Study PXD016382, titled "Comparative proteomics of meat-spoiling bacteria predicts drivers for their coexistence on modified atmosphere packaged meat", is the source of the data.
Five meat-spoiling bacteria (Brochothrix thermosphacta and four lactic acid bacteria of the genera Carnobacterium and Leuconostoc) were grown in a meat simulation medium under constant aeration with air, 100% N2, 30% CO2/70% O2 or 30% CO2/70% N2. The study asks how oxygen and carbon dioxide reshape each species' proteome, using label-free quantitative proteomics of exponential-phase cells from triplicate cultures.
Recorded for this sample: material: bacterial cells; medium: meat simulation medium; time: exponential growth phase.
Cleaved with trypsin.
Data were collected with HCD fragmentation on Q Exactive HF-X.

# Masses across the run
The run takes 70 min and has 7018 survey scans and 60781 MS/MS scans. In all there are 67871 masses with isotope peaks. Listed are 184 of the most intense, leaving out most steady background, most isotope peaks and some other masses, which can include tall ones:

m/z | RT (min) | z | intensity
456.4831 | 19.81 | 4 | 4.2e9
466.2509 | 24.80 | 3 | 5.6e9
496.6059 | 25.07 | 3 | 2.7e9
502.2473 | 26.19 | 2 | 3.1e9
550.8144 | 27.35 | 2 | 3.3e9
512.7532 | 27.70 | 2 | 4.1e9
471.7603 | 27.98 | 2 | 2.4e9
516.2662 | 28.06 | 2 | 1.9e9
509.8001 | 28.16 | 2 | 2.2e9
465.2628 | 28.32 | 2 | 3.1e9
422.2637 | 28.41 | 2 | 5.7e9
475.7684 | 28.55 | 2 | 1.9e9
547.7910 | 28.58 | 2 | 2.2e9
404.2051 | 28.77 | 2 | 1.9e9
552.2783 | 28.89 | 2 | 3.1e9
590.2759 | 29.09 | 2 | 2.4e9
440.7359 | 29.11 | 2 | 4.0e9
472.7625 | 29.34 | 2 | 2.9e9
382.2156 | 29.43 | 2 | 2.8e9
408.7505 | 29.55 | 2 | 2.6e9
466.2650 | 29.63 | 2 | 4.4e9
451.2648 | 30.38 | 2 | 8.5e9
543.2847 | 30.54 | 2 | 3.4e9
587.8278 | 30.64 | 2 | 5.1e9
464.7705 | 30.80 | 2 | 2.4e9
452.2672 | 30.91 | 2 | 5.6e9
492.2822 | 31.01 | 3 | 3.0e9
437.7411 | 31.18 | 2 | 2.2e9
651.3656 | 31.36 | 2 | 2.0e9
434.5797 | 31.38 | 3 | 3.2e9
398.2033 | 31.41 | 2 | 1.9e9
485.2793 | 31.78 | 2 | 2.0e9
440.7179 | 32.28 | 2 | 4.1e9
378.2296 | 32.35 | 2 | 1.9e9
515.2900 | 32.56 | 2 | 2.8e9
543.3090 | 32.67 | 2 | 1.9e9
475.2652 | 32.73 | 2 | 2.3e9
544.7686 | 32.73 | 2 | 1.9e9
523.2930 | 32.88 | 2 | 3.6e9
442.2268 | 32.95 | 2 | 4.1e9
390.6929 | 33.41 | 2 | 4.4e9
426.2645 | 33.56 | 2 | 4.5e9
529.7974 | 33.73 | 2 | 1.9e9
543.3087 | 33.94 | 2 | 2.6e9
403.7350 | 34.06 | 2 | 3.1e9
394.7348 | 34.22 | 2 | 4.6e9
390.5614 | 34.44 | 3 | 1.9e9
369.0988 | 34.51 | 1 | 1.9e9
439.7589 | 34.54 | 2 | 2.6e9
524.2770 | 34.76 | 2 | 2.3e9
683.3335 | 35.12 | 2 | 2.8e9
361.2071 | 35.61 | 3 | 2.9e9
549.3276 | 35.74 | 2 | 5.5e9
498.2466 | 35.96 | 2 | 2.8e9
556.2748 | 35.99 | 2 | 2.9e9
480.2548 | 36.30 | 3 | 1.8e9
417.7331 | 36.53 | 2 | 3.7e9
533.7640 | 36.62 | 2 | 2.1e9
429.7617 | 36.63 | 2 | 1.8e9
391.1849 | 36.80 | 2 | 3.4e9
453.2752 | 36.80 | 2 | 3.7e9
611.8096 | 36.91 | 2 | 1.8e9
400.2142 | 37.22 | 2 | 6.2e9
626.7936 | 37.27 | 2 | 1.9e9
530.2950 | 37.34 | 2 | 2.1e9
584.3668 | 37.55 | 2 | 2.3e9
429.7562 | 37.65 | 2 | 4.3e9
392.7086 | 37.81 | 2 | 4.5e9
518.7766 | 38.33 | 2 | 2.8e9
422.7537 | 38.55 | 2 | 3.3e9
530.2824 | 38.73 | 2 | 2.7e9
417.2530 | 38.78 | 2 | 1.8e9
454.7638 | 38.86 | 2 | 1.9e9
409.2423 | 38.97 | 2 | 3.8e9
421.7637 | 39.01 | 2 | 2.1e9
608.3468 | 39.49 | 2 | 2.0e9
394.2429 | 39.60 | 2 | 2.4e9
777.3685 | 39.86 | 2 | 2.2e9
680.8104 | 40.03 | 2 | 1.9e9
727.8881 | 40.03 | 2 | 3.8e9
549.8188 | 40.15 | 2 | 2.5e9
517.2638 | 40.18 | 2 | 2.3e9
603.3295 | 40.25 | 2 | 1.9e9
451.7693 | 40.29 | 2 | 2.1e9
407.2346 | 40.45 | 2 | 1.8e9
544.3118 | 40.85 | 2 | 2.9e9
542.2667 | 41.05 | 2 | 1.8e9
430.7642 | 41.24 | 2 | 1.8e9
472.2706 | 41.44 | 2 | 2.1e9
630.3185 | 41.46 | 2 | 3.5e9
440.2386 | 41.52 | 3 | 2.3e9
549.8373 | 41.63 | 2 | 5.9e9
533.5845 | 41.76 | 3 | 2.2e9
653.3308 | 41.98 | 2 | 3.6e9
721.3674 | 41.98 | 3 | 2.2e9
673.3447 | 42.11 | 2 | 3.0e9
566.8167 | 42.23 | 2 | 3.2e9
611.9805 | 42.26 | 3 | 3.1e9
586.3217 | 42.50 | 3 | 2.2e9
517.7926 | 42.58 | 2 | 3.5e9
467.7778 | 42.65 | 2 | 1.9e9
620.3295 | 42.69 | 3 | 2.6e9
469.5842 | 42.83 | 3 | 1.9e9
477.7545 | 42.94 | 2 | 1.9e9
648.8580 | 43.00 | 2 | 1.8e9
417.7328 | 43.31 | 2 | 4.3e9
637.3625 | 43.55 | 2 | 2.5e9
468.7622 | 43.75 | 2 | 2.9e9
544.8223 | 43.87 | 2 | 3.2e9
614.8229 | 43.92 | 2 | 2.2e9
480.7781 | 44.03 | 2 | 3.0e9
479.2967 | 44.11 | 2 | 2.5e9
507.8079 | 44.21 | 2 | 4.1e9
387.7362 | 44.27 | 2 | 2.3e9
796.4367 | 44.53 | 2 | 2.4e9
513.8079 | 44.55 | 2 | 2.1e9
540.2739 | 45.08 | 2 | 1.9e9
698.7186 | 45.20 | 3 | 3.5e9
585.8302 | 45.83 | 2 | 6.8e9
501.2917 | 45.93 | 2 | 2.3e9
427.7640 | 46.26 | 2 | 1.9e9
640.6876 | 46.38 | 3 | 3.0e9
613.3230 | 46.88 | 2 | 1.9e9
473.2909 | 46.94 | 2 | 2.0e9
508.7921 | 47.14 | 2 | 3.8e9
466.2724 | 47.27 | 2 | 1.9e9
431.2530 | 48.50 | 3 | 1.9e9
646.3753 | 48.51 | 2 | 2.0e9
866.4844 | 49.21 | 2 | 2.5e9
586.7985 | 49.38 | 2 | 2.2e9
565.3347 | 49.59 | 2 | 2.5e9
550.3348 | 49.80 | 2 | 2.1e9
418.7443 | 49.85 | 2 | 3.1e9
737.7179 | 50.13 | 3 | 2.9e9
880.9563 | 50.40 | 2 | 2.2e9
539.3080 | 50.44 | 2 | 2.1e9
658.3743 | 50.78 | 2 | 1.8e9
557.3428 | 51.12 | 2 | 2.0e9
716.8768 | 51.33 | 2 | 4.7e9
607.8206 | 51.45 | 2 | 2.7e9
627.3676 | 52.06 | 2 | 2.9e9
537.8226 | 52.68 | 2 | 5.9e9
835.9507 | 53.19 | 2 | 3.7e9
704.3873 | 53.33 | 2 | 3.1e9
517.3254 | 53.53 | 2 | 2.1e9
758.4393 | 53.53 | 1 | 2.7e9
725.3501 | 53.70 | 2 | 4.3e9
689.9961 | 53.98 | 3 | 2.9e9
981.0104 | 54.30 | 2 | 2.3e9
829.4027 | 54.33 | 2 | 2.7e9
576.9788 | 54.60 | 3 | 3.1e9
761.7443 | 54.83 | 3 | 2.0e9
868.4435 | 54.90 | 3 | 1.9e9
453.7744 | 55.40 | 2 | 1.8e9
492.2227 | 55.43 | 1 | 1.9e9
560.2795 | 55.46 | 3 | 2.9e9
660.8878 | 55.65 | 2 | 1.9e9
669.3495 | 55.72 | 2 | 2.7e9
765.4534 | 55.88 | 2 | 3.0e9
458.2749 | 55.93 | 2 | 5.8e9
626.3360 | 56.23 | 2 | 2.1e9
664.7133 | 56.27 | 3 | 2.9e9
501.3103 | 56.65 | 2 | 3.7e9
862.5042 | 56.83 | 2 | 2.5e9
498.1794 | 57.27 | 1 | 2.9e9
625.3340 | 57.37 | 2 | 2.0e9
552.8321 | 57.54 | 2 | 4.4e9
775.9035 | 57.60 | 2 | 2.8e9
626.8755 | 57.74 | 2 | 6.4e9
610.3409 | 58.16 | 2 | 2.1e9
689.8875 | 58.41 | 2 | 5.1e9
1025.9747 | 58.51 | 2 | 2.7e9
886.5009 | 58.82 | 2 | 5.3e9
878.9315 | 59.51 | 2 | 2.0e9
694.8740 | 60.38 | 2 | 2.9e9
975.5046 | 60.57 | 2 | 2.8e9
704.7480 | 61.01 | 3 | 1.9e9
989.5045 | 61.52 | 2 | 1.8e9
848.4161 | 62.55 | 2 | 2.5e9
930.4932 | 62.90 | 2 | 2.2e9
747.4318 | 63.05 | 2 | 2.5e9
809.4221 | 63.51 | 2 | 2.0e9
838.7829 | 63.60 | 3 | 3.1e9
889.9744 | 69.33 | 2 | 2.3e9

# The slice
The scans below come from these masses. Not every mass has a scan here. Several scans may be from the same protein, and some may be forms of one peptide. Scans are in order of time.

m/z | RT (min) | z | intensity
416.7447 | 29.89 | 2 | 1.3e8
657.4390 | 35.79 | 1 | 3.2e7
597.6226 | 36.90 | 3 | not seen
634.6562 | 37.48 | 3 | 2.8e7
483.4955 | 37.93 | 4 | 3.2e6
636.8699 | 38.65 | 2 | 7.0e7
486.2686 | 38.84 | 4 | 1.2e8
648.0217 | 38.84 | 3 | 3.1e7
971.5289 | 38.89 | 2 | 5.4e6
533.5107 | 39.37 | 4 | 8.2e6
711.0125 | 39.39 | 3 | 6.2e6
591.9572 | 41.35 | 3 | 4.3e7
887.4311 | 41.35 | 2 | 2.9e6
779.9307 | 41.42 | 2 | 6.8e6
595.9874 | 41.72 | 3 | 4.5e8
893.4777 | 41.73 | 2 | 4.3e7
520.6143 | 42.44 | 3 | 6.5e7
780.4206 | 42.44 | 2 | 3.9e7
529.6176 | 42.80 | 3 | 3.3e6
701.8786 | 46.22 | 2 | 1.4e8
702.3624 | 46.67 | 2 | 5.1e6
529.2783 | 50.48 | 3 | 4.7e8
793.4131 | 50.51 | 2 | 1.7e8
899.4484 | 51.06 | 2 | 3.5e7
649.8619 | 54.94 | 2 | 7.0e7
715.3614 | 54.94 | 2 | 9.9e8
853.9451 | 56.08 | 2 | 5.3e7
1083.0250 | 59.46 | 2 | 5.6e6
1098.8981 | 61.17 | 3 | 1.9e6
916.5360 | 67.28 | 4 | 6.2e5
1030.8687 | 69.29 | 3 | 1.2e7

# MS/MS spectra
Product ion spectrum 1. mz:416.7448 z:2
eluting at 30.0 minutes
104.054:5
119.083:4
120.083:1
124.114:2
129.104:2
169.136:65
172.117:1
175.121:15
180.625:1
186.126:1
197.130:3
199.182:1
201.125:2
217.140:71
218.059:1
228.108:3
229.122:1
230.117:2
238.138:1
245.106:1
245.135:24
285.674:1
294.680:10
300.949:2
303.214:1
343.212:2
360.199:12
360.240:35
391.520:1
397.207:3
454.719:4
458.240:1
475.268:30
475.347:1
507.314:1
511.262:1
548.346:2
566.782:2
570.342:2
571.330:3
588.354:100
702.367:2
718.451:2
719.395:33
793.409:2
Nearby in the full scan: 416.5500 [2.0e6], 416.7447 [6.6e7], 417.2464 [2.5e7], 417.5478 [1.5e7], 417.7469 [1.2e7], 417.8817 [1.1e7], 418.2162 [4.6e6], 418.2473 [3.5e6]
What each peak is: [(104.054, "immonium M"), (175.121, "y1"), (186.126, "int. GK"), (201.125, "int. LD-28"), (217.140, "a2"), (229.122, "int. LD"), (238.138, "y4(2+)"), (245.135, "b2"), (285.674, "y5-18(2+)"), (294.680, "y5(2+)"), (303.214, "y2"), (343.212, "y3-17"), (360.199, "y6(2+)"), (360.240, "y3"), (458.240, "y4-17"), (475.268, "y4"), (570.342, "y5-18"), (571.330, "y5-17"), (588.354, "y5"), (702.367, "y6-17"), (719.395, "y6")]
First choice: LMLDGKR, 99%
Source protein: Small ribosomal subunit protein uS7 (rpsG, A0AB35G099)

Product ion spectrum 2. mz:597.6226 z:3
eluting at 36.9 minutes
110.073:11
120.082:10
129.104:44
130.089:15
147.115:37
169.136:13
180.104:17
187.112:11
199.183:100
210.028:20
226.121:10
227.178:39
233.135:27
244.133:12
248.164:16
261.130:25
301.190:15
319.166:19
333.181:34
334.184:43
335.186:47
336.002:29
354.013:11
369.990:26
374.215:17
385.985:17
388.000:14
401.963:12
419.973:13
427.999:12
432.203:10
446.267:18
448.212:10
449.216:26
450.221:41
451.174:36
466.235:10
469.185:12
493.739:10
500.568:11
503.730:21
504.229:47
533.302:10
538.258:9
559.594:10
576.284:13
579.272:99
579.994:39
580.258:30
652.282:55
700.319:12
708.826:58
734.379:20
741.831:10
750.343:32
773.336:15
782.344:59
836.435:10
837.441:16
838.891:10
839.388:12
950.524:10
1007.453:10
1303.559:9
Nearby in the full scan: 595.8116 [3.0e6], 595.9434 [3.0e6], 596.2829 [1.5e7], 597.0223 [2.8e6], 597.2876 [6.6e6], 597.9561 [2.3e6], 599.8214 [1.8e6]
What each peak is: [(110.073, "immonium H"), (129.104, "y1-18"), (130.089, "y1-17"), (147.115, "y1"), (199.183, "a2"), (227.178, "b2"), (248.164, "y2"), (374.215, "b3"), (446.267, "y4"), (493.739, "y9(2+)"), (533.302, "y5"), (559.594, "y15(3+)"), (652.282, "y12(2+)"), (700.319, "y13-17(2+)"), (708.826, "y13(2+)"), (734.379, "y7"), (750.343, "y14-64(2+)"), (773.336, "y14-18(2+)"), (782.344, "y14(2+)"), (838.891, "y15(2+)"), (839.388, "y15(2+) isotope"), (1303.559, "y12")]
First choice: LLM[+15.9949]LSDDDHSNSPTTK picked at isotope +1, 99%
Source protein: LacI family DNA-binding transcriptional regulator (KII88_01885, A0AB35FXQ3)

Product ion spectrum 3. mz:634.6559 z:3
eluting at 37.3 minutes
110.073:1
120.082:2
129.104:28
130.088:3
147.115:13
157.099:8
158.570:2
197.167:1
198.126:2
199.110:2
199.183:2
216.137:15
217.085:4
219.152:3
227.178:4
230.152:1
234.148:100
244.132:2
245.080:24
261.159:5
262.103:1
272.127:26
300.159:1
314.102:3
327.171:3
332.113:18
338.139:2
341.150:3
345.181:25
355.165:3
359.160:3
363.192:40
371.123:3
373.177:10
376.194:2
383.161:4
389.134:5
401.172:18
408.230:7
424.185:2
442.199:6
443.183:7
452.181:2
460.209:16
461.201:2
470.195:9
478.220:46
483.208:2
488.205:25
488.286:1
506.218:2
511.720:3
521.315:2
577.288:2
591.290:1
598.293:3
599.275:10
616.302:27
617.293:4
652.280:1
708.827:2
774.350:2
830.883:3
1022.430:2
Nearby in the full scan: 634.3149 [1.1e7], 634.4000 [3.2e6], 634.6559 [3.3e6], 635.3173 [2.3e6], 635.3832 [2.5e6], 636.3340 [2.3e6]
What each peak is: [(110.073, "immonium H"), (129.104, "y1-18"), (130.088, "y1-17"), (147.115, "y1"), (230.152, "y2-18"), (652.280, "y12(2+)"), (708.827, "y13(2+)"), (774.350, "y14(2+)"), (830.883, "y15(2+)")]
First choice: KLLMLSDDDHSNSPTTK, 90%
Source protein: LacI family DNA-binding transcriptional regulator (KII88_01885, A0AB35FXQ3)

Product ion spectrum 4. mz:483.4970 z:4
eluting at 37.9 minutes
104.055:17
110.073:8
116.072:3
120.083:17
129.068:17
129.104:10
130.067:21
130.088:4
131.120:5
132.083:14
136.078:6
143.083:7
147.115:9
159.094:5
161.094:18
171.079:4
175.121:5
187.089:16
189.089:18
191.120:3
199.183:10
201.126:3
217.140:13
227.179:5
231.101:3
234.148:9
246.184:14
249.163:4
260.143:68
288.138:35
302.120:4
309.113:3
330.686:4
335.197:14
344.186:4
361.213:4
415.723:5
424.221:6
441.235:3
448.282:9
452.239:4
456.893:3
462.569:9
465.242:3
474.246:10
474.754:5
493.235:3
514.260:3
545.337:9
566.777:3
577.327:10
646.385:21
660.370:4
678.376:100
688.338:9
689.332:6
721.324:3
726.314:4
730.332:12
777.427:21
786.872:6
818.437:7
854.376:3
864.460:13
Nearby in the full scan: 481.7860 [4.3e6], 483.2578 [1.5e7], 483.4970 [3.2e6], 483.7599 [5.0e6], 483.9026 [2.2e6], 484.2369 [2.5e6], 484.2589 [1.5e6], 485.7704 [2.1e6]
What each peak is: [(104.055, "immonium M"), (110.073, "immonium H"), (175.121, "y1"), (199.183, "a2"), (227.179, "b2"), (721.324, "y13-18(2+)"), (730.332, "y13(2+)"), (786.872, "y14(2+)")]
First choice: LLMLSDDDHSNSPTTKR picked at isotope +1, 60%
Source protein: LacI family DNA-binding transcriptional regulator (KII88_01885, A0AB35FXQ3), if the peptide is right

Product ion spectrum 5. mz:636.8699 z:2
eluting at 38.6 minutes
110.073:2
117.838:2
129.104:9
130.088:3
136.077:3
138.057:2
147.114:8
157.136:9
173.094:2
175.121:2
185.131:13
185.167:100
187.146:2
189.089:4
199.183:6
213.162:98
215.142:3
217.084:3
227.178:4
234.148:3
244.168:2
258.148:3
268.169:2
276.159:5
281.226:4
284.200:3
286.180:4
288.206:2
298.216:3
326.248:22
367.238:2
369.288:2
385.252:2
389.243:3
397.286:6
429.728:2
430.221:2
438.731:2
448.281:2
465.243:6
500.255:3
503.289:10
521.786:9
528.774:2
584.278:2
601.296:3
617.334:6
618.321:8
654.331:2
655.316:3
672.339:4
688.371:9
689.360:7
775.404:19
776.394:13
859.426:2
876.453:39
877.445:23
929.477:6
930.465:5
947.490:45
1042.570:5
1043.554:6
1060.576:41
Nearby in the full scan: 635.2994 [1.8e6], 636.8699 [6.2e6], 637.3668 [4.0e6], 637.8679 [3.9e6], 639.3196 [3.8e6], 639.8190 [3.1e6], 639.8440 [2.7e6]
What each peak is: [(129.104, "y1-18"), (130.088, "y1-17"), (147.114, "y1"), (157.136, "int. IA-28"), (173.094, "int. AT"), (185.131, "int. IA"), (185.167, "a2"), (189.089, "int. TS"), (199.183, "int. II-28"), (213.162, "b2"), (227.178, "int. II"), (258.148, "y2-18"), (268.169, "int. IAT-18"), (276.159, "y2"), (286.180, "int. IAT"), (298.216, "int. IIA"), (326.248, "b3"), (369.288, "a4"), (389.243, "y3"), (397.286, "b4"), (429.728, "y8-18(2+)"), (430.221, "y8-17(2+)"), (438.731, "y8(2+)"), (465.243, "y9-18(2+)"), (503.289, "y4"), (521.786, "y10-18(2+)"), (617.334, "y5"), (688.371, "y6"), (775.404, "y7"), (859.426, "y8-17"), (876.453, "y8"), (929.477, "y9-18"), (930.465, "y9-17"), (947.490, "y9"), (1042.570, "y10-18"), (1043.554, "y10-17"), (1060.576, "y10")]
First choice: VIIATSANNIEK, 99%
Source protein: LacI family DNA-binding transcriptional regulator (KII88_01885, A0AB35FXQ3)

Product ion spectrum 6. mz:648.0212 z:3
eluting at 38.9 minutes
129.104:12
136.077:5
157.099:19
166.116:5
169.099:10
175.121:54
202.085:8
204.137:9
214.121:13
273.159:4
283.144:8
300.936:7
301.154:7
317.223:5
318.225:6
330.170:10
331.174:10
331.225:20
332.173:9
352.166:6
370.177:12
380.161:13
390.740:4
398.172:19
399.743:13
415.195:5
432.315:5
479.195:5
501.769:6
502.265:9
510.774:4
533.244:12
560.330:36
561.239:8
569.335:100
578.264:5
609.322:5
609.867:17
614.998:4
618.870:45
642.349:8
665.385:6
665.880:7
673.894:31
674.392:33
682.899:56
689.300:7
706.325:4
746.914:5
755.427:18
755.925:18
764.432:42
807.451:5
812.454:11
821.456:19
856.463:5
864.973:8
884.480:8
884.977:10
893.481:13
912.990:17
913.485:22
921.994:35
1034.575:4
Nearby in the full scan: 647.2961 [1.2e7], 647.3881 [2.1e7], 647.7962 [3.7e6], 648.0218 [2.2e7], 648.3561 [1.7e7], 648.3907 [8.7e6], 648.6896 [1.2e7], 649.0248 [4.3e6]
What each peak is: [(129.104, "a2"), (136.077, "immonium Y"), (157.099, "b2"), (166.116, "y2(2+)"), (175.121, "y1"), (202.085, "int. SN"), (214.121, "b3"), (273.159, "a4"), (283.144, "b4-18"), (301.154, "b4"), (331.225, "y2"), (390.740, "y6-18(2+)"), (398.172, "b5-17"), (399.743, "y6(2+)"), (415.195, "b5"), (560.330, "y9-18(2+)"), (561.239, "b6-17"), (569.335, "y9(2+)"), (578.264, "b6"), (609.867, "y10-18(2+)"), (614.998, "y16(3+)"), (618.870, "y10(2+)"), (642.349, "prec-17(3+)"), (673.894, "y11-18(2+)"), (674.392, "y11-17(2+)"), (682.899, "y11(2+)"), (689.300, "b7-17"), (706.325, "b7"), (755.427, "y12-18(2+)"), (755.925, "y12-17(2+)"), (764.432, "y12(2+)"), (812.454, "y13-18(2+)"), (821.456, "y13(2+)"), (856.463, "y14-17(2+)"), (864.973, "y14(2+)"), (884.480, "y15-18(2+)"), (884.977, "y15-17(2+)"), (893.481, "y15(2+)"), (912.990, "y16-18(2+)"), (913.485, "y16-17(2+)"), (921.994, "y16(2+)")]
First choice: VGGSNYQVPIEVRPDRR, 99%
Source protein: Small ribosomal subunit protein uS7 (rpsG, A0AB35G099)

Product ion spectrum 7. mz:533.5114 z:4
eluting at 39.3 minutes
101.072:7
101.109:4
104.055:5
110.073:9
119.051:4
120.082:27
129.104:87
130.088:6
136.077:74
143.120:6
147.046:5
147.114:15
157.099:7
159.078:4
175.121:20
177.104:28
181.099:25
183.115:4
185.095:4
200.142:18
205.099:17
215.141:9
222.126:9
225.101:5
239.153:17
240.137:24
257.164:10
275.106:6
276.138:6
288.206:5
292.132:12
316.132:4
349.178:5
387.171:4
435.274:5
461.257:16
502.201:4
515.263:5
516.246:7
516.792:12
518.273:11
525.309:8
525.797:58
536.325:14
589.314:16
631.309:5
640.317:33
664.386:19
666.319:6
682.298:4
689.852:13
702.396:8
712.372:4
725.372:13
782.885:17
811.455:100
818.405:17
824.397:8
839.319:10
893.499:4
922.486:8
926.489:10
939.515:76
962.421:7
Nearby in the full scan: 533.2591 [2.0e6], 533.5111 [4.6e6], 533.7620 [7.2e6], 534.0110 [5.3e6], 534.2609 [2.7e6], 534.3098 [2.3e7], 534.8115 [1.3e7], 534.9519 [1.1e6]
What each peak is: [(101.072, "immonium Q"), (110.073, "immonium H"), (120.082, "immonium F"), (136.077, "immonium Y"), (175.121, "y1"), (275.106, "b2-17"), (276.138, "int. GFA"), (292.132, "b2"), (518.273, "y4"), (589.314, "y5"), (631.309, "y11-18(2+)"), (640.317, "y11(2+)"), (689.852, "y12(2+)"), (702.396, "y6"), (725.372, "y13(2+)"), (782.885, "y14(2+)"), (818.405, "y15(2+)"), (926.489, "y8")]
First choice: YQGFADAVSEHSHLATQNR, 99%
Source protein: LacI family DNA-binding transcriptional regulator (KII88_01885, A0AB35FXQ3)
Likely interfering peptide: KQFQTFLR/2 at m/z 534.31, with b2 257.164, y2 288.206, y3 435.274, y4 536.325, y5 664.386, y6 811.455, b7 893.499, y7 939.515

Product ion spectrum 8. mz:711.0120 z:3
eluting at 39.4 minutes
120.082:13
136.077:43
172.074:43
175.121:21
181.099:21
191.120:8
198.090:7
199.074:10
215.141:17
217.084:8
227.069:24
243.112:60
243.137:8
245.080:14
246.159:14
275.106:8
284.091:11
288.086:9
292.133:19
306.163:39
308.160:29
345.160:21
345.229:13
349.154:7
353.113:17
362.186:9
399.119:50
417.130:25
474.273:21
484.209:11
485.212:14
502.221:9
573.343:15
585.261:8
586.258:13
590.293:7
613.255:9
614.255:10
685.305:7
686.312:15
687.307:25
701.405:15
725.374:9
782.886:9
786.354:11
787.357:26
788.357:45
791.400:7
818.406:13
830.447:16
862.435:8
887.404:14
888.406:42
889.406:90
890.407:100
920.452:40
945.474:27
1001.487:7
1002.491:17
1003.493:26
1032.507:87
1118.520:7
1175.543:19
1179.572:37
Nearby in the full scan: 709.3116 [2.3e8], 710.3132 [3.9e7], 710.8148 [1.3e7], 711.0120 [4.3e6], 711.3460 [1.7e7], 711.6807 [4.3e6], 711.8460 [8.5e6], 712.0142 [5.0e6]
Same neutral mass as scan 7, at another charge and at about the same time. Recurring here: that scan's b2, y1, y13(2+), y14(2+) and y15(2+).
What each peak is: [(120.082, "immonium F"), (136.077, "immonium Y"), (175.121, "y1"), (275.106, "b2-17"), (292.133, "b2"), (349.154, "b3"), (725.374, "y13(2+)"), (782.886, "y14(2+)"), (818.406, "y15(2+)"), (920.452, "y17(2+)")]
First choice: YQGFADAVSEHSHLATQNR, 90%
Source protein: LacI family DNA-binding transcriptional regulator (KII88_01885, A0AB35FXQ3)
Likely interfering peptide: GNAFSDEQVEVAR/2 at m/z 711.34, with b2 172.074, b3 243.112, y2 246.159, y3 345.229, y4 474.273, y5 573.343, y6 701.405, y7 830.447, y8 945.474, y9 1032.507, y10 1179.572

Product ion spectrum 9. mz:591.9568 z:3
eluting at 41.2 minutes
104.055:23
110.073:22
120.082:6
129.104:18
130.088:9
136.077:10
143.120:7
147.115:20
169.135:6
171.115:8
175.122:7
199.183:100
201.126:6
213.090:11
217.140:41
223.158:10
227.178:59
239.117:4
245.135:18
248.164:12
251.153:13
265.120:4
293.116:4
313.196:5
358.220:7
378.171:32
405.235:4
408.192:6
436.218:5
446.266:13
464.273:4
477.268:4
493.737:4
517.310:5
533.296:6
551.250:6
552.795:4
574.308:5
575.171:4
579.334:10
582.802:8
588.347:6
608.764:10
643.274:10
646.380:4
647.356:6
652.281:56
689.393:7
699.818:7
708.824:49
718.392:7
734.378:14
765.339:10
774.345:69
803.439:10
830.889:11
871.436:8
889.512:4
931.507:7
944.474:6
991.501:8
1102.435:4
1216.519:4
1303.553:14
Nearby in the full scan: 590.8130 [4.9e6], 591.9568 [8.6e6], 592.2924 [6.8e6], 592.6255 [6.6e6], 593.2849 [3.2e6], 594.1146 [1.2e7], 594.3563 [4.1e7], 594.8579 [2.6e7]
Against scan 3, the neutral mass is about 128.10 Da lighter. Shared peaks include scan 3's y1, y12(2+), y13(2+), y14(2+) and y15(2+).
What each peak is: [(104.055, "immonium M"), (110.073, "immonium H"), (129.104, "y1-18"), (130.088, "y1-17"), (147.115, "y1"), (199.183, "a2"), (201.126, "int. LS"), (217.140, "int. LM-28"), (227.178, "b2"), (245.135, "int. LM"), (248.164, "y2"), (358.220, "b3"), (436.218, "y8(2+)"), (446.266, "y4"), (493.737, "y9(2+)"), (533.296, "y5"), (551.250, "y10(2+)"), (608.764, "y11(2+)"), (643.274, "y12-18(2+)"), (652.281, "y12(2+)"), (699.818, "y13-18(2+)"), (708.824, "y13(2+)"), (734.378, "y7"), (765.339, "y14-18(2+)"), (774.345, "y14(2+)"), (830.889, "y15(2+)"), (871.436, "y8"), (1216.519, "y11"), (1303.553, "y12")]
First choice: LLMLSDDDHSNSPTTK, 99%
Source protein: LacI family DNA-binding transcriptional regulator (KII88_01885, A0AB35FXQ3)

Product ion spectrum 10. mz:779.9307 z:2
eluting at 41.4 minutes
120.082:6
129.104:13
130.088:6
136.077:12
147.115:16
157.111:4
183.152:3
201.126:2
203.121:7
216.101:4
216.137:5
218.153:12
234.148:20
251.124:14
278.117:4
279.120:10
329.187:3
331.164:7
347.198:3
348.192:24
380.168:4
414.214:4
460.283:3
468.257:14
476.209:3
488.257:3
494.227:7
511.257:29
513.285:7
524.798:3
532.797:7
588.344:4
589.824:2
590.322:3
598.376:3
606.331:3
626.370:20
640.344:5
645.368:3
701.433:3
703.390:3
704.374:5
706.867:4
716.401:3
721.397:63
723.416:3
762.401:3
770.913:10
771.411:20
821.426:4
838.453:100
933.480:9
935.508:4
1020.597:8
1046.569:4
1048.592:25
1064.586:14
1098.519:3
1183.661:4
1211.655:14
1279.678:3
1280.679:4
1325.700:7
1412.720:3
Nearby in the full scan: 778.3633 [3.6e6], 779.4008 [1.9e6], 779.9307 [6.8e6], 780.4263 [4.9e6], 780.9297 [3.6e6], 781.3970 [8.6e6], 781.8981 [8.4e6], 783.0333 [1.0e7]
What each peak is: [(129.104, "y1-18"), (130.088, "y1-17"), (136.077, "immonium Y"), (147.115, "y1"), (216.137, "y2-18"), (234.148, "y2"), (278.117, "int. YN"), (331.164, "y3-17"), (348.192, "y3"), (414.214, "b3"), (468.257, "b8(2+)"), (488.257, "int. PIYN"), (494.227, "y4-17"), (511.257, "y4"), (513.285, "b4"), (524.798, "b9(2+)"), (598.376, "a5"), (606.331, "b10(2+)"), (626.370, "b5"), (703.390, "y6-18"), (704.374, "y6-17"), (706.867, "b12(2+)"), (721.397, "y6"), (770.913, "prec-18(2+)"), (771.411, "prec-17(2+)"), (821.426, "b7-17"), (838.453, "b7"), (933.480, "y8"), (935.508, "b8"), (1020.597, "a9"), (1046.569, "y9"), (1048.592, "b9"), (1183.661, "a10"), (1211.655, "b10"), (1325.700, "b11")]
First choice: RQEVLPDPIYNSK, 90%
Source protein: Small ribosomal subunit protein uS7 (rpsG, A0AB35G099)

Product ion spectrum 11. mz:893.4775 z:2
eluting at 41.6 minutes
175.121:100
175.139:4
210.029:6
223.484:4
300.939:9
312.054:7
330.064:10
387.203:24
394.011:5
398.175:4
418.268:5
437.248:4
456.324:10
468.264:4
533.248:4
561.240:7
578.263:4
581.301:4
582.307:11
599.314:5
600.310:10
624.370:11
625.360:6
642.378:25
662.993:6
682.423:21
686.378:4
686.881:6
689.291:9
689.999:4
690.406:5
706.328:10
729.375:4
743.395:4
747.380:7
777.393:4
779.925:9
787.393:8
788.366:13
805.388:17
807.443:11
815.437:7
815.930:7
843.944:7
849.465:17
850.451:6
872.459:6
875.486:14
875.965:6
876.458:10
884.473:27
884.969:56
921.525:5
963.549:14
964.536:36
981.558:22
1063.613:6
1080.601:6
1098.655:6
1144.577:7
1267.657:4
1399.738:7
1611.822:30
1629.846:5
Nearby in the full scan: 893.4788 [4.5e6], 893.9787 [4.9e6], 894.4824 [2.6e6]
Relative to scan 6, this peptide measures about 156.10 Da lighter. The peaks in common include that scan's b6, b7 and y1. Moved by the same mass, divided by the ion's charge: scan 6's y12(2+) to 686.378 (y11(2+) here), y13(2+) to 743.395 (y12(2+) here), y15(2+) to 815.437 (y14(2+) here), y16(2+) to 843.944 (y15(2+) here).
What each peak is: [(175.121, "y1"), (387.203, "y3"), (398.175, "b5-17"), (468.264, "int. VRPD"), (561.240, "b6-17"), (578.263, "b6"), (624.370, "y5-18"), (625.360, "y5-17"), (642.378, "y5"), (686.378, "y11(2+)"), (686.881, "y11(2+) isotope"), (689.291, "b7-17"), (706.328, "b7"), (743.395, "y12(2+)"), (777.393, "a8"), (787.393, "b8-18"), (788.366, "b8-17"), (805.388, "b8"), (815.437, "y14(2+)"), (843.944, "y15(2+)"), (884.473, "prec-18(2+)"), (884.969, "prec-17(2+)"), (963.549, "y8-18"), (964.536, "y8-17"), (981.558, "y8"), (1063.613, "y9-17"), (1080.601, "y9"), (1144.577, "b11"), (1399.738, "b13"), (1611.822, "b15"), (1629.846, "y14")]
First choice: VGGSNYQVPIEVRPDR, 99%
Source protein: Small ribosomal subunit protein uS7 (rpsG, A0AB35G099)

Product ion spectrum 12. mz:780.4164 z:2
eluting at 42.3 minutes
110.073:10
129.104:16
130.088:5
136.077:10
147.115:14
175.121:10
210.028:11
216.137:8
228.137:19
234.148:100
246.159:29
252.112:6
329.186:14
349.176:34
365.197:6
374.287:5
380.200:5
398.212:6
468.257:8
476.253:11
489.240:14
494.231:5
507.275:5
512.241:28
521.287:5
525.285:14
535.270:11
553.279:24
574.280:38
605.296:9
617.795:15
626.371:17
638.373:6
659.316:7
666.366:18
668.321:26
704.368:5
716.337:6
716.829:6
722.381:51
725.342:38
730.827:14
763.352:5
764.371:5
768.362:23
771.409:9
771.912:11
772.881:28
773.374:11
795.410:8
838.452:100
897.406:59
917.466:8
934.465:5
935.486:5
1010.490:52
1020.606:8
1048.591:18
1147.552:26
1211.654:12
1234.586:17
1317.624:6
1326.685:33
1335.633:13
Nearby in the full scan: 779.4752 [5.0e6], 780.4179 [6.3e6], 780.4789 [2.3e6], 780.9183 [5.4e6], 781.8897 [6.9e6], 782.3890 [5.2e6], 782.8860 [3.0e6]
Compared with scan 10, this peptide measures about 0.97 Da heavier. The peaks in common include that scan's b5, b7, b8(2+), b9, b10, y1 and y2. Moved by the same mass: scan 10's b11 to 1326.685, y4 to 512.241, y6 to 722.381, y8 to 934.465.
What each peak is: [(129.104, "y1-18"), (130.088, "y1-17"), (136.077, "immonium Y"), (147.115, "y1"), (216.137, "y2-18"), (234.148, "y2"), (349.176, "y3"), (468.257, "b8(2+)"), (489.240, "int. DPIY"), (494.231, "y4-18"), (512.241, "y4"), (626.371, "b5"), (704.368, "y6-18"), (722.381, "y6"), (771.409, "prec-18(2+)"), (771.912, "prec-18(2+) isotope"), (838.452, "b7"), (934.465, "y8"), (1048.591, "b9"), (1211.654, "b10"), (1326.685, "b11")]
First choice: RQEVLPDPIYN[+0.9840]SK, 99%
Source protein: Small ribosomal subunit protein uS7 (rpsG, A0AB35G099)

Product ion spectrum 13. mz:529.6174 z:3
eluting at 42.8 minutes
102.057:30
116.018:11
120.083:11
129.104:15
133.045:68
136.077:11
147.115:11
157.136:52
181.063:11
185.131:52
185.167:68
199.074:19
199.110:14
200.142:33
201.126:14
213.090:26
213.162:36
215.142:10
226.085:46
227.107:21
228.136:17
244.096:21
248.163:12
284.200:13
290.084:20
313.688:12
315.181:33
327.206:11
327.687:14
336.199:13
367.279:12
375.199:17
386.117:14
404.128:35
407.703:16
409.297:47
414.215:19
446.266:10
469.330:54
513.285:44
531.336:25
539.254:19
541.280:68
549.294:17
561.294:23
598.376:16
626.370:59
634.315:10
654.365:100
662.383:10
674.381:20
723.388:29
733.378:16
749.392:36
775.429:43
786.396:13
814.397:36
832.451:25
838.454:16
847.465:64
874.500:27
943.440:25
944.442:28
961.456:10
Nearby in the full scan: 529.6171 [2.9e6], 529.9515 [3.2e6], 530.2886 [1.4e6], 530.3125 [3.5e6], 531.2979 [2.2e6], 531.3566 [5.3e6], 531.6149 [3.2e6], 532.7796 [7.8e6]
Against scan 10, the neutral mass is about 27.98 Da heavier. The peaks in common include that scan's b3, b4, b5, b7 and y1. Shifted by that mass: scan 10's y4 to 539.254, y6 to 749.392.
What each peak is: [(102.057, "immonium E"), (129.104, "y1-18"), (136.077, "immonium Y"), (147.115, "y1"), (313.688, "b5(2+)"), (375.199, "y6(2+)"), (414.215, "b3"), (513.285, "b4"), (539.254, "y4"), (598.376, "a5"), (626.370, "b5"), (749.392, "y6"), (838.454, "b7"), (944.442, "y8-17")]
First choice: RQEVLPDPIYNS[+27.9949]K, 85%
Source protein: Small ribosomal subunit protein uS7 (rpsG, A0AB35G099)

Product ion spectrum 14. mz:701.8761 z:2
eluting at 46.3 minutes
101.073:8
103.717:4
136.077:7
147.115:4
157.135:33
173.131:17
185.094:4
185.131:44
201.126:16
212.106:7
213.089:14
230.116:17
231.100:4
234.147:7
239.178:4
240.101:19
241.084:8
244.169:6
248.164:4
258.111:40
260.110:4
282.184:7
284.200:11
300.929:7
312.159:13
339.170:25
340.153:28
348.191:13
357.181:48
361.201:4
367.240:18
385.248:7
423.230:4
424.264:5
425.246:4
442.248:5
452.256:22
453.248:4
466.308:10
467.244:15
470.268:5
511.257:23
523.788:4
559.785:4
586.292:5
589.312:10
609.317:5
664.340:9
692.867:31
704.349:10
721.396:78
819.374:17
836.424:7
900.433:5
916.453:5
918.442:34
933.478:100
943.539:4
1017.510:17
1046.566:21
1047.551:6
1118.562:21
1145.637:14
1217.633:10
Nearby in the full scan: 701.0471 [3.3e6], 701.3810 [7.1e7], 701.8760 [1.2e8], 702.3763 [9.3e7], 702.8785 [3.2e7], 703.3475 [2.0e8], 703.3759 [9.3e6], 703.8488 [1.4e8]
Compared with scan 10, this peptide measures about 156.11 Da lighter. Shared peaks include scan 10's y1, y2, y3, y4, y6, y8 and y9. Moved by the same mass: scan 10's b3 to 258.111 (b2 here), b4 to 357.181 (b3 here), b5 to 470.268 (b4 here).
What each peak is: [(101.073, "a1"), (136.077, "immonium Y"), (147.115, "y1"), (185.094, "int. PD-28"), (213.089, "int. PD"), (230.116, "a2"), (234.147, "y2"), (240.101, "b2-18"), (241.084, "b2-17"), (258.111, "b2"), (339.170, "b3-18"), (340.153, "b3-17"), (348.191, "y3"), (357.181, "b3"), (361.201, "y6(2+)"), (423.230, "int. LPDP"), (425.246, "int. VLPD"), (452.256, "b4-18"), (467.244, "y8(2+)"), (470.268, "b4"), (511.257, "y4"), (523.788, "y9(2+)"), (586.292, "int. PDPIY"), (664.340, "b6-18"), (692.867, "prec-18(2+)"), (721.396, "y6"), (836.424, "y7"), (916.453, "y8-17"), (933.478, "y8"), (1046.566, "y9"), (1145.637, "y10")]
First choice: QEVLPDPIYNSK, 99%
Source protein: Small ribosomal subunit protein uS7 (rpsG, A0AB35G099)

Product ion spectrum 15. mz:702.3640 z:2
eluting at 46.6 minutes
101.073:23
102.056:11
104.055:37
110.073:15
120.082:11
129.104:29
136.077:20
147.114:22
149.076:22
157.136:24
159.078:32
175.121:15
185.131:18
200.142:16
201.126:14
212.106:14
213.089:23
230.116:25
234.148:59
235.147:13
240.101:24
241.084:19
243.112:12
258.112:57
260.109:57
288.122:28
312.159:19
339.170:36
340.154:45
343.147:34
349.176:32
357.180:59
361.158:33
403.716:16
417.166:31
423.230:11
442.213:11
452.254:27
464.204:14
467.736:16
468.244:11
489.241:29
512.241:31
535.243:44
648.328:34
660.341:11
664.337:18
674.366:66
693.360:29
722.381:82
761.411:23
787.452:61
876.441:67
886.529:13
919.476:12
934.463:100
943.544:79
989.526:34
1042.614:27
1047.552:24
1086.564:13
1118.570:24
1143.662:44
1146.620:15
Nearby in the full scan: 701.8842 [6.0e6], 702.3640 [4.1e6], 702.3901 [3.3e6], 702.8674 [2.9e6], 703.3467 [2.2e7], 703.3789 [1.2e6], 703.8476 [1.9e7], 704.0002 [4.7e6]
Relative to scan 14, the neutral mass is about 0.98 Da heavier. Shared peaks include scan 14's b2, b3, y1 and y2. Shifted by that mass, divided by the ion's charge: scan 14's y3 to 349.176, y4 to 512.241, y6 to 722.381, y8 to 934.463, y8(2+) to 467.736.
What each peak is: [(101.073, "a1"), (102.056, "immonium E"), (129.104, "y1-18"), (136.077, "immonium Y"), (147.114, "y1"), (230.116, "a2"), (234.148, "y2"), (240.101, "b2-18"), (241.084, "b2-17"), (258.112, "b2"), (339.170, "b3-18"), (340.154, "b3-17"), (349.176, "y3"), (357.180, "b3"), (423.230, "int. LPDP"), (452.254, "b4-18"), (467.736, "y8(2+)"), (489.241, "int. DPIY"), (512.241, "y4"), (664.337, "b6-18"), (693.360, "prec-18(2+)"), (722.381, "y6"), (934.463, "y8"), (1047.552, "y9"), (1146.620, "y10")]
First choice: QEVLPDPIYN[+0.9840]SK, 99%
Source protein: Small ribosomal subunit protein uS7 (rpsG, A0AB35G099)

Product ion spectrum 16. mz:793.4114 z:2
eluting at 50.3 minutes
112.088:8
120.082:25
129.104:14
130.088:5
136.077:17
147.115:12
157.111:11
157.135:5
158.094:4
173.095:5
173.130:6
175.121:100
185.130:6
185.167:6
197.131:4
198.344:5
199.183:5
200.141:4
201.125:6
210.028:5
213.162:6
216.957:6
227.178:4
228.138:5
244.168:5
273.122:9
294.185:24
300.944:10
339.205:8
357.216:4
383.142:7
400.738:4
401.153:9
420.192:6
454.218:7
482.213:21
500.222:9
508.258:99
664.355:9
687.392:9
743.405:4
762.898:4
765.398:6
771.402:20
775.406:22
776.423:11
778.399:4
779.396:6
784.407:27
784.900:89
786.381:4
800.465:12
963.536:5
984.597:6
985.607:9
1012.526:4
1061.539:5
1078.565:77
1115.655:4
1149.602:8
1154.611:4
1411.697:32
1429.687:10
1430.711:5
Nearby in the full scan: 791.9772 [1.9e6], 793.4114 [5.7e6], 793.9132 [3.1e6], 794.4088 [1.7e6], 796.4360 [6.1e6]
What each peak is: [(112.088, "immonium R-17"), (120.082, "immonium F"), (136.077, "immonium Y"), (157.111, "y1-18"), (158.094, "y1-17"), (173.095, "int. TA"), (175.121, "y1"), (199.183, "int. IL-28"), (227.178, "int. IL"), (273.122, "y2-17"), (400.738, "b8(2+)"), (420.192, "y3-17"), (508.258, "y4"), (687.392, "b7"), (784.407, "prec-18(2+)"), (784.900, "prec-17(2+)"), (800.465, "b8"), (963.536, "b9"), (1012.526, "y8"), (1061.539, "b10-17"), (1078.565, "b10"), (1149.602, "b11"), (1411.697, "b13")]
First choice: RGTASTILYDAFDR, 99%
Source protein: Small ribosomal subunit protein uS7 (rpsG, A0AB35G099)

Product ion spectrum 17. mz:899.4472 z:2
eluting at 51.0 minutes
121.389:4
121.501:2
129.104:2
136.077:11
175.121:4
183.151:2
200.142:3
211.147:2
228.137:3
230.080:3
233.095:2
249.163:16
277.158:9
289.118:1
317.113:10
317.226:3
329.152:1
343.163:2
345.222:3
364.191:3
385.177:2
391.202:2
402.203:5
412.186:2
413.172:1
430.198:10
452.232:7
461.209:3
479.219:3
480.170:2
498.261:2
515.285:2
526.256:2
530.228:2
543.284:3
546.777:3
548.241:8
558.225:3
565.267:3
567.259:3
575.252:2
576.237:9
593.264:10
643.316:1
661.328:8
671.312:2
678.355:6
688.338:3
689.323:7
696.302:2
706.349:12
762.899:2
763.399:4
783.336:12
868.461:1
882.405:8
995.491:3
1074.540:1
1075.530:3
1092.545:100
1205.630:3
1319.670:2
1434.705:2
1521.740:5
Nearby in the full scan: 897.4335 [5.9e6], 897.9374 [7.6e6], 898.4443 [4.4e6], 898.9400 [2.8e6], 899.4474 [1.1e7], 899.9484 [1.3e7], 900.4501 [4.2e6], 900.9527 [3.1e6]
What each peak is: [(136.077, "immonium Y"), (175.121, "y1"), (183.151, "int. IP-28"), (200.142, "int. NI-28"), (211.147, "int. IP"), (228.137, "int. NI"), (230.080, "int. DN"), (249.163, "a2"), (277.158, "b2"), (317.113, "int. SDN"), (343.163, "int. DNI"), (364.191, "b3"), (430.198, "int. LSDN"), (452.232, "y3"), (461.209, "b4-18"), (479.219, "b4"), (546.777, "y9(2+)"), (565.267, "a5"), (567.259, "y4"), (575.252, "b5-18"), (576.237, "b5-17"), (593.264, "b5"), (678.355, "a6"), (688.338, "b6-18"), (689.323, "b6-17"), (696.302, "y5"), (706.349, "b6"), (783.336, "y6"), (882.405, "y7"), (995.491, "y8"), (1074.540, "y9-18"), (1092.545, "y9"), (1205.630, "y10"), (1319.670, "y11"), (1434.705, "y12"), (1521.740, "y13")]
First choice: YLSDNIPIVSEDNYR, 99%
Source protein: LacI family DNA-binding transcriptional regulator (KII88_01885, A0AB35FXQ3)

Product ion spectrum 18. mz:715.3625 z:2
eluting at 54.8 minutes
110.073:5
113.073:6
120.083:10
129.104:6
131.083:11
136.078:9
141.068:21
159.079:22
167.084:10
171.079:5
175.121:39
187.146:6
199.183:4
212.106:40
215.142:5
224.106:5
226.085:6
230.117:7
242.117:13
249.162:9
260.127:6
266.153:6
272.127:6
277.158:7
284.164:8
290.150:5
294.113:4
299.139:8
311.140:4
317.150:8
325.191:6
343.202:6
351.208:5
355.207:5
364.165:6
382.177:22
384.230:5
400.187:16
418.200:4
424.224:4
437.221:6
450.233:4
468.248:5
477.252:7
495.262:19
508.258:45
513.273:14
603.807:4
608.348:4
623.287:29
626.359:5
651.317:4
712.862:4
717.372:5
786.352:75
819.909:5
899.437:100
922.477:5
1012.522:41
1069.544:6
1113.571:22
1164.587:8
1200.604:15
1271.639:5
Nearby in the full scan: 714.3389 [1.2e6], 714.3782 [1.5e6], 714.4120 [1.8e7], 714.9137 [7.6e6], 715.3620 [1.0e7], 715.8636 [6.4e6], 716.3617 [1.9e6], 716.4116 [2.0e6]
Relative to scan 16, this peptide measures about 156.10 Da lighter. Shared peaks include that scan's y1, y4 and y8.
What each peak is: [(120.083, "immonium F"), (131.083, "a2"), (136.078, "immonium Y"), (141.068, "b2-18"), (159.079, "b2"), (175.121, "y1"), (187.146, "int. TI-28"), (212.106, "b3-18"), (215.142, "int. TI"), (230.117, "b3"), (242.117, "int. TAS-18"), (249.162, "int. LY-28"), (260.127, "int. TAS"), (277.158, "int. LY"), (290.150, "y2"), (299.139, "b4-18"), (317.150, "b4"), (400.187, "b5-18"), (418.200, "b5"), (437.221, "y3"), (508.258, "y4"), (513.273, "b6-18"), (623.287, "y5"), (626.359, "b7-18"), (786.352, "y6"), (899.437, "y7"), (1012.522, "y8"), (1113.571, "y9"), (1200.604, "y10"), (1271.639, "y11")]
First choice: GTASTILYDAFDR, 99%
Source protein: Small ribosomal subunit protein uS7 (rpsG, A0AB35G099)

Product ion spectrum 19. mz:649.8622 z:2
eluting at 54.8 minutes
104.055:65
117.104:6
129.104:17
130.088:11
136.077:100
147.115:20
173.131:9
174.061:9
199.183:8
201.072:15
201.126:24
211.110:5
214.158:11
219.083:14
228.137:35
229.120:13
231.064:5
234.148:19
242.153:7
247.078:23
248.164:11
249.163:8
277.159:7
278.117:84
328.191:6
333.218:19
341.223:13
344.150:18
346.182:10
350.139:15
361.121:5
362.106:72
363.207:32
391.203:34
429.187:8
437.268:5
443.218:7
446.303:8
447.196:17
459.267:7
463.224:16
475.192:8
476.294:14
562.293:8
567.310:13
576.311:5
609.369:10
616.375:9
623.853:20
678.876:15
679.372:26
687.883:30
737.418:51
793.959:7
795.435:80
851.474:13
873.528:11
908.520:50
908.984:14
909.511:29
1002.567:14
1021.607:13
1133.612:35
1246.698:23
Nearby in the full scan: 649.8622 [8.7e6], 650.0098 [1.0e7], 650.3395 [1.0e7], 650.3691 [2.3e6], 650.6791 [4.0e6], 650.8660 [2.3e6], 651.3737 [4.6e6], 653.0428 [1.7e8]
What each peak is: [(129.104, "y1-18"), (130.088, "y1-17"), (136.077, "immonium Y"), (147.115, "y1"), (234.148, "y2"), (278.117, "b3"), (333.218, "y3"), (350.139, "int. GEY"), (363.207, "a4"), (391.203, "b4"), (446.303, "y4"), (463.224, "int. LGEY"), (609.369, "y5"), (795.435, "y7"), (908.520, "y8"), (1021.607, "y9")]
First choice: GGYLLGEYLVSK, 99%
Source protein: LacI family DNA-binding transcriptional regulator (KII88_01885, A0AB35FXQ3)

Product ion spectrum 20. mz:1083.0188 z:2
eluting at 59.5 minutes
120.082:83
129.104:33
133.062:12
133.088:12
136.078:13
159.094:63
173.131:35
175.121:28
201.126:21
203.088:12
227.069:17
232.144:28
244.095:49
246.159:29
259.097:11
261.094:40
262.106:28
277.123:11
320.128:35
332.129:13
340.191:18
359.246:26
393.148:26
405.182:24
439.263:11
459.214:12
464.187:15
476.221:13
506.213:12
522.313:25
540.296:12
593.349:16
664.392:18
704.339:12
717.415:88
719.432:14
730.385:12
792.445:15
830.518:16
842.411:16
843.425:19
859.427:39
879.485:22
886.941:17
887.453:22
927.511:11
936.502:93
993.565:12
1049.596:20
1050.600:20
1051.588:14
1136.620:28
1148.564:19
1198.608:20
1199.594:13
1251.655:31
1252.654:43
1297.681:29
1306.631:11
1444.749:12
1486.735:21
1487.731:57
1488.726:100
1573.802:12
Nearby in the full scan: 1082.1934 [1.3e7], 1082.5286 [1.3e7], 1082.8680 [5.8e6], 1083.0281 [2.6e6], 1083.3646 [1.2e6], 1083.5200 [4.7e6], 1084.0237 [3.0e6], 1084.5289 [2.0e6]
What each peak is: [(120.082, "immonium F"), (133.062, "y1"), (244.095, "y2-18"), (262.106, "y2"), (332.129, "int. AME"), (340.191, "int. EPL"), (393.148, "y3"), (405.182, "int. FEQ"), (439.263, "int. PLEV"), (464.187, "y4"), (476.221, "int. FEQA"), (730.385, "b7"), (859.427, "b8"), (886.941, "b16(2+)"), (1198.608, "b11"), (1297.681, "b12"), (1444.749, "b13"), (1573.802, "b14")]
First choice: IKESTGNEPLEVFEQAMEN, 99%
Source protein: Small ribosomal subunit protein uS7 (rpsG, A0AB35G099)

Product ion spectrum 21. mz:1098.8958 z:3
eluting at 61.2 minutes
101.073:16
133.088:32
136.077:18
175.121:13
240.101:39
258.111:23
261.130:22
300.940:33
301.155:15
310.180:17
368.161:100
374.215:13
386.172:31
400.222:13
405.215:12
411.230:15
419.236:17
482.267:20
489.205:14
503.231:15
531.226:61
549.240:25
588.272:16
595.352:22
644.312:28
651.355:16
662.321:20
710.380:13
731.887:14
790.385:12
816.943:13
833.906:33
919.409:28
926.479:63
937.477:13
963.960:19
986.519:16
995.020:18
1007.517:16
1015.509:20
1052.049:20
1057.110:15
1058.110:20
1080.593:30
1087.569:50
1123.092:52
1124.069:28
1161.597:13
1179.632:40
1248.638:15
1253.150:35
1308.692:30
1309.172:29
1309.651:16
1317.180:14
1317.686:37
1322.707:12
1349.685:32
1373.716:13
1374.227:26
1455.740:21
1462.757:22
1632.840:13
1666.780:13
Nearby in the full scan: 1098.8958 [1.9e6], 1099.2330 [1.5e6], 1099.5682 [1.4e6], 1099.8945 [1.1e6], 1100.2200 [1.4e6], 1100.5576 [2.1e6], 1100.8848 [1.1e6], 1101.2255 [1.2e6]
What each peak is: [(101.073, "immonium Q"), (136.077, "immonium Y"), (240.101, "b2-18"), (258.111, "b2"), (261.130, "int. M[+15.9949]L"), (310.180, "y2"), (368.161, "b3-18"), (386.172, "b3"), (405.215, "int. QYL"), (411.230, "y3"), (482.267, "y4"), (531.226, "b4-18"), (549.240, "b4"), (595.352, "y5"), (644.312, "b5-18"), (662.321, "b5"), (710.380, "y6"), (731.887, "y13(2+)"), (790.385, "b6"), (816.943, "y15(2+)"), (919.409, "b7-18"), (986.519, "y18-17(2+)"), (995.020, "y18(2+)"), (1052.049, "y19(2+)"), (1087.569, "y20(2+)"), (1123.092, "y21(2+)"), (1161.597, "y10"), (1179.632, "y22(2+)"), (1248.638, "y11"), (1253.150, "y23(2+)"), (1317.180, "y24(2+)"), (1317.686, "y24(2+) isotope"), (1349.685, "y12"), (1373.716, "y25(2+)"), (1374.227, "y25(2+) isotope"), (1462.757, "y13")]
First choice: EQQYLQM[+15.9949]LAANQVEGIITSSHNLDIATYK, 99%
Source protein: LacI family DNA-binding transcriptional regulator (KII88_01885, A0AB35FXQ3)

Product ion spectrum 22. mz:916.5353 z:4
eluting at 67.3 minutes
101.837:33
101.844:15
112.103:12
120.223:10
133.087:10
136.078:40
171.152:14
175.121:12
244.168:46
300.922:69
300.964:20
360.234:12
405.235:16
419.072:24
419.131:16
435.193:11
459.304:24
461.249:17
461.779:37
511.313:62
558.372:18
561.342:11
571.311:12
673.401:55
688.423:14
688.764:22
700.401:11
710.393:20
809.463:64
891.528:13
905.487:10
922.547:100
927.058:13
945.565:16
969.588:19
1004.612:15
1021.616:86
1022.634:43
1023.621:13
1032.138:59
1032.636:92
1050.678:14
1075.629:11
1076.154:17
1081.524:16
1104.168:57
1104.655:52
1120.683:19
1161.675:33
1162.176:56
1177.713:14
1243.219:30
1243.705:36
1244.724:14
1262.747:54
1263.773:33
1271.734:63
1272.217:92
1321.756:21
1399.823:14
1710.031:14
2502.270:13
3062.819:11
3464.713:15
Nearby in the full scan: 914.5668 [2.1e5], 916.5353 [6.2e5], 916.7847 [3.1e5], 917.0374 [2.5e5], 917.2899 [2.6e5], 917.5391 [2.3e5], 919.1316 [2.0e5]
What each peak is: [(136.078, "immonium Y"), (175.121, "y1"), (405.235, "b7(2+)"), (435.193, "int. VGYD"), (461.779, "b8(2+)"), (511.313, "b9(2+)"), (688.423, "y18(3+)"), (688.764, "y18(3+) isotope"), (710.393, "b6"), (809.463, "b7"), (922.547, "b8"), (927.058, "y16(2+)"), (1021.616, "b9"), (1023.621, "y18-17(2+)"), (1032.138, "y18(2+)"), (1032.636, "y18(2+) isotope"), (1050.678, "y9"), (1104.168, "y20(2+)"), (1120.683, "b10"), (1161.675, "y21(2+)"), (1162.176, "y21(2+) isotope"), (1177.713, "b11"), (1243.219, "y22(2+)"), (1262.747, "y11"), (1271.734, "y23(2+)"), (1399.823, "y12")]
First choice: IRVPEDVIVVGYDGSPIVQLLHPDLPTIIQPIR picked at isotope +1, 90%
Source protein: LacI family DNA-binding transcriptional regulator (KII88_01885, A0AB35FXQ3)

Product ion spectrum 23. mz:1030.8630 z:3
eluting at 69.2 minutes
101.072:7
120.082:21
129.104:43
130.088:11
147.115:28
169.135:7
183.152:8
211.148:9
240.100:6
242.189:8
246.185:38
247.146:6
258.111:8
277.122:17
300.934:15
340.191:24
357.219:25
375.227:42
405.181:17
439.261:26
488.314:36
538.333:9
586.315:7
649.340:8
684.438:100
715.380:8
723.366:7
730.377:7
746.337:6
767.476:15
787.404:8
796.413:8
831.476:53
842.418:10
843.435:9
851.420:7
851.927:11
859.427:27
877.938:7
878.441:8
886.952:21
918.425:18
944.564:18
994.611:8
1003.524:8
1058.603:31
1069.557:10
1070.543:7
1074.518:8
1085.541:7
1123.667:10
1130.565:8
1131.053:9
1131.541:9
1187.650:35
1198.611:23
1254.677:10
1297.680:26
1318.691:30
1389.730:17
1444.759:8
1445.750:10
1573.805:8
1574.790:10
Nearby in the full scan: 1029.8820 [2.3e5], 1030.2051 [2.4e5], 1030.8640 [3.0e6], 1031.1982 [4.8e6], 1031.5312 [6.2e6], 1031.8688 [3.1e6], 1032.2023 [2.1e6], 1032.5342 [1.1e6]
Compared with scan 20, the neutral mass is about 925.54 Da heavier. Recurring here: scan 20's b7, b8, b11, b12, b13, b14 and b16(2+). Shifted by that mass: that scan's y1 to 1058.603 (y9 here), y2 to 1187.650 (y10 here), y3 to 1318.691 (y11 here), y4 to 1389.730 (y12 here).
What each peak is: [(101.072, "immonium Q"), (120.082, "immonium F"), (129.104, "y1-18"), (130.088, "y1-17"), (147.115, "y1"), (183.152, "int. PL-28"), (211.148, "int. PL"), (240.100, "int. EQ-18"), (242.189, "b2"), (246.185, "y2"), (247.146, "int. VF"), (258.111, "int. EQ"), (277.122, "int. FE"), (340.191, "int. EPL"), (357.219, "y3-18"), (375.227, "y3"), (405.181, "int. FEQ"), (439.261, "int. PLEV"), (488.314, "y4"), (538.333, "int. PVLEV"), (649.340, "b12(2+)"), (684.438, "y6"), (715.380, "int. PLEVFE"), (730.377, "b7"), (767.476, "y7-64"), (787.404, "b14(2+)"), (831.476, "y7"), (842.418, "b15-18(2+)"), (859.427, "b8"), (877.938, "b16-18(2+)"), (878.441, "b16-17(2+)"), (886.952, "b16(2+)"), (944.564, "y8"), (994.611, "y9-64"), (1058.603, "y9"), (1069.557, "b10"), (1130.565, "b20(2+)"), (1187.650, "y10"), (1198.611, "b11"), (1297.680, "b12"), (1318.691, "y11"), (1389.730, "y12"), (1444.759, "b13"), (1573.805, "b14")]
First choice: IKESTGNEPLEVFEQAMENIM[+15.9949]PVLEVK, 99%
Source protein: Small ribosomal subunit protein uS7 (rpsG, A0AB35G099)

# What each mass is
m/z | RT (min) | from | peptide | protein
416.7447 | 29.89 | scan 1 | LMLDGKR | rpsG
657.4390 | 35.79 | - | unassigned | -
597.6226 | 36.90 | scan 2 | LLM[+15.9949]LSDDDHSNSPTTK picked at isotope +1 | LacI family DNA-binding transcriptional regulator (A0AB35FXQ3)
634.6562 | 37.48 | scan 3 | KLLMLSDDDHSNSPTTK | LacI family DNA-binding transcriptional regulator (A0AB35FXQ3)
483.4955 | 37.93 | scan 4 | LLMLSDDDHSNSPTTKR picked at isotope +1 (uncertain) | LacI family DNA-binding transcriptional regulator (A0AB35FXQ3), if the peptide is right
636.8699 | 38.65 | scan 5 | VIIATSANNIEK | LacI family DNA-binding transcriptional regulator (A0AB35FXQ3)
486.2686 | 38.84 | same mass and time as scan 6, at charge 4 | VGGSNYQVPIEVRPDRR | rpsG
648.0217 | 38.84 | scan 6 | VGGSNYQVPIEVRPDRR | rpsG
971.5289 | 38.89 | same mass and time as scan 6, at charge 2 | VGGSNYQVPIEVRPDRR | rpsG
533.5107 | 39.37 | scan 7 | YQGFADAVSEHSHLATQNR | LacI family DNA-binding transcriptional regulator (A0AB35FXQ3)
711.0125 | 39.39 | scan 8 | YQGFADAVSEHSHLATQNR | LacI family DNA-binding transcriptional regulator (A0AB35FXQ3)
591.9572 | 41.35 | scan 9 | LLMLSDDDHSNSPTTK | LacI family DNA-binding transcriptional regulator (A0AB35FXQ3)
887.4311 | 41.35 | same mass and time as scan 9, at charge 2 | LLMLSDDDHSNSPTTK | LacI family DNA-binding transcriptional regulator (A0AB35FXQ3)
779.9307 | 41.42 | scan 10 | RQEVLPDPIYNSK | rpsG
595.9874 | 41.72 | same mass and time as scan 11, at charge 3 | VGGSNYQVPIEVRPDR | rpsG
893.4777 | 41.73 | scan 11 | VGGSNYQVPIEVRPDR | rpsG
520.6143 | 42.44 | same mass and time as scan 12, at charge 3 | RQEVLPDPIYN[+0.9840]SK | rpsG
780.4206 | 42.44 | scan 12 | RQEVLPDPIYN[+0.9840]SK | rpsG
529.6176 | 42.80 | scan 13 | RQEVLPDPIYNS[+27.9949]K | rpsG
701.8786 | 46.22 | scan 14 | QEVLPDPIYNSK | rpsG
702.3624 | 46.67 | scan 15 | QEVLPDPIYN[+0.9840]SK | rpsG
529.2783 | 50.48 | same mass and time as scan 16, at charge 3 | RGTASTILYDAFDR | rpsG
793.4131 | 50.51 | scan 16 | RGTASTILYDAFDR | rpsG
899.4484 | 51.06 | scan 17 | YLSDNIPIVSEDNYR | LacI family DNA-binding transcriptional regulator (A0AB35FXQ3)
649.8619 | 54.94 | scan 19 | GGYLLGEYLVSK | LacI family DNA-binding transcriptional regulator (A0AB35FXQ3)
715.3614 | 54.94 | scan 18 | GTASTILYDAFDR | rpsG
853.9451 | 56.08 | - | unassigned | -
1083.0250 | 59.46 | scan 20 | IKESTGNEPLEVFEQAMEN | rpsG
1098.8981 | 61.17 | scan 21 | EQQYLQM[+15.9949]LAANQVEGIITSSHNLDIATYK | LacI family DNA-binding transcriptional regulator (A0AB35FXQ3)
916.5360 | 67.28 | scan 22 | IRVPEDVIVVGYDGSPIVQLLHPDLPTIIQPIR picked at isotope +1 | LacI family DNA-binding transcriptional regulator (A0AB35FXQ3)
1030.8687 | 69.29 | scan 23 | IKESTGNEPLEVFEQAMENIM[+15.9949]PVLEVK | rpsG

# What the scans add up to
- Scans 1, 6, 10, 11, 12, 13, 14, 15, 16, 18, 20 and 23: 9 peptides of Small ribosomal subunit protein uS7 (rpsG, A0AB35G099). These scans cover residues 9-21, 30-76 and 80-96 of its 156 residues.
- Scans 2, 3, 5, 7, 8, 9, 17, 19, 21 and 22: 8 peptides of LacI family DNA-binding transcriptional regulator (KII88_01885, A0AB35FXQ3). These scans cover residues 93-133, 145-171, 175-191, 193-211 and 257-289 of its 322 residues. Scan 4 may belong here too.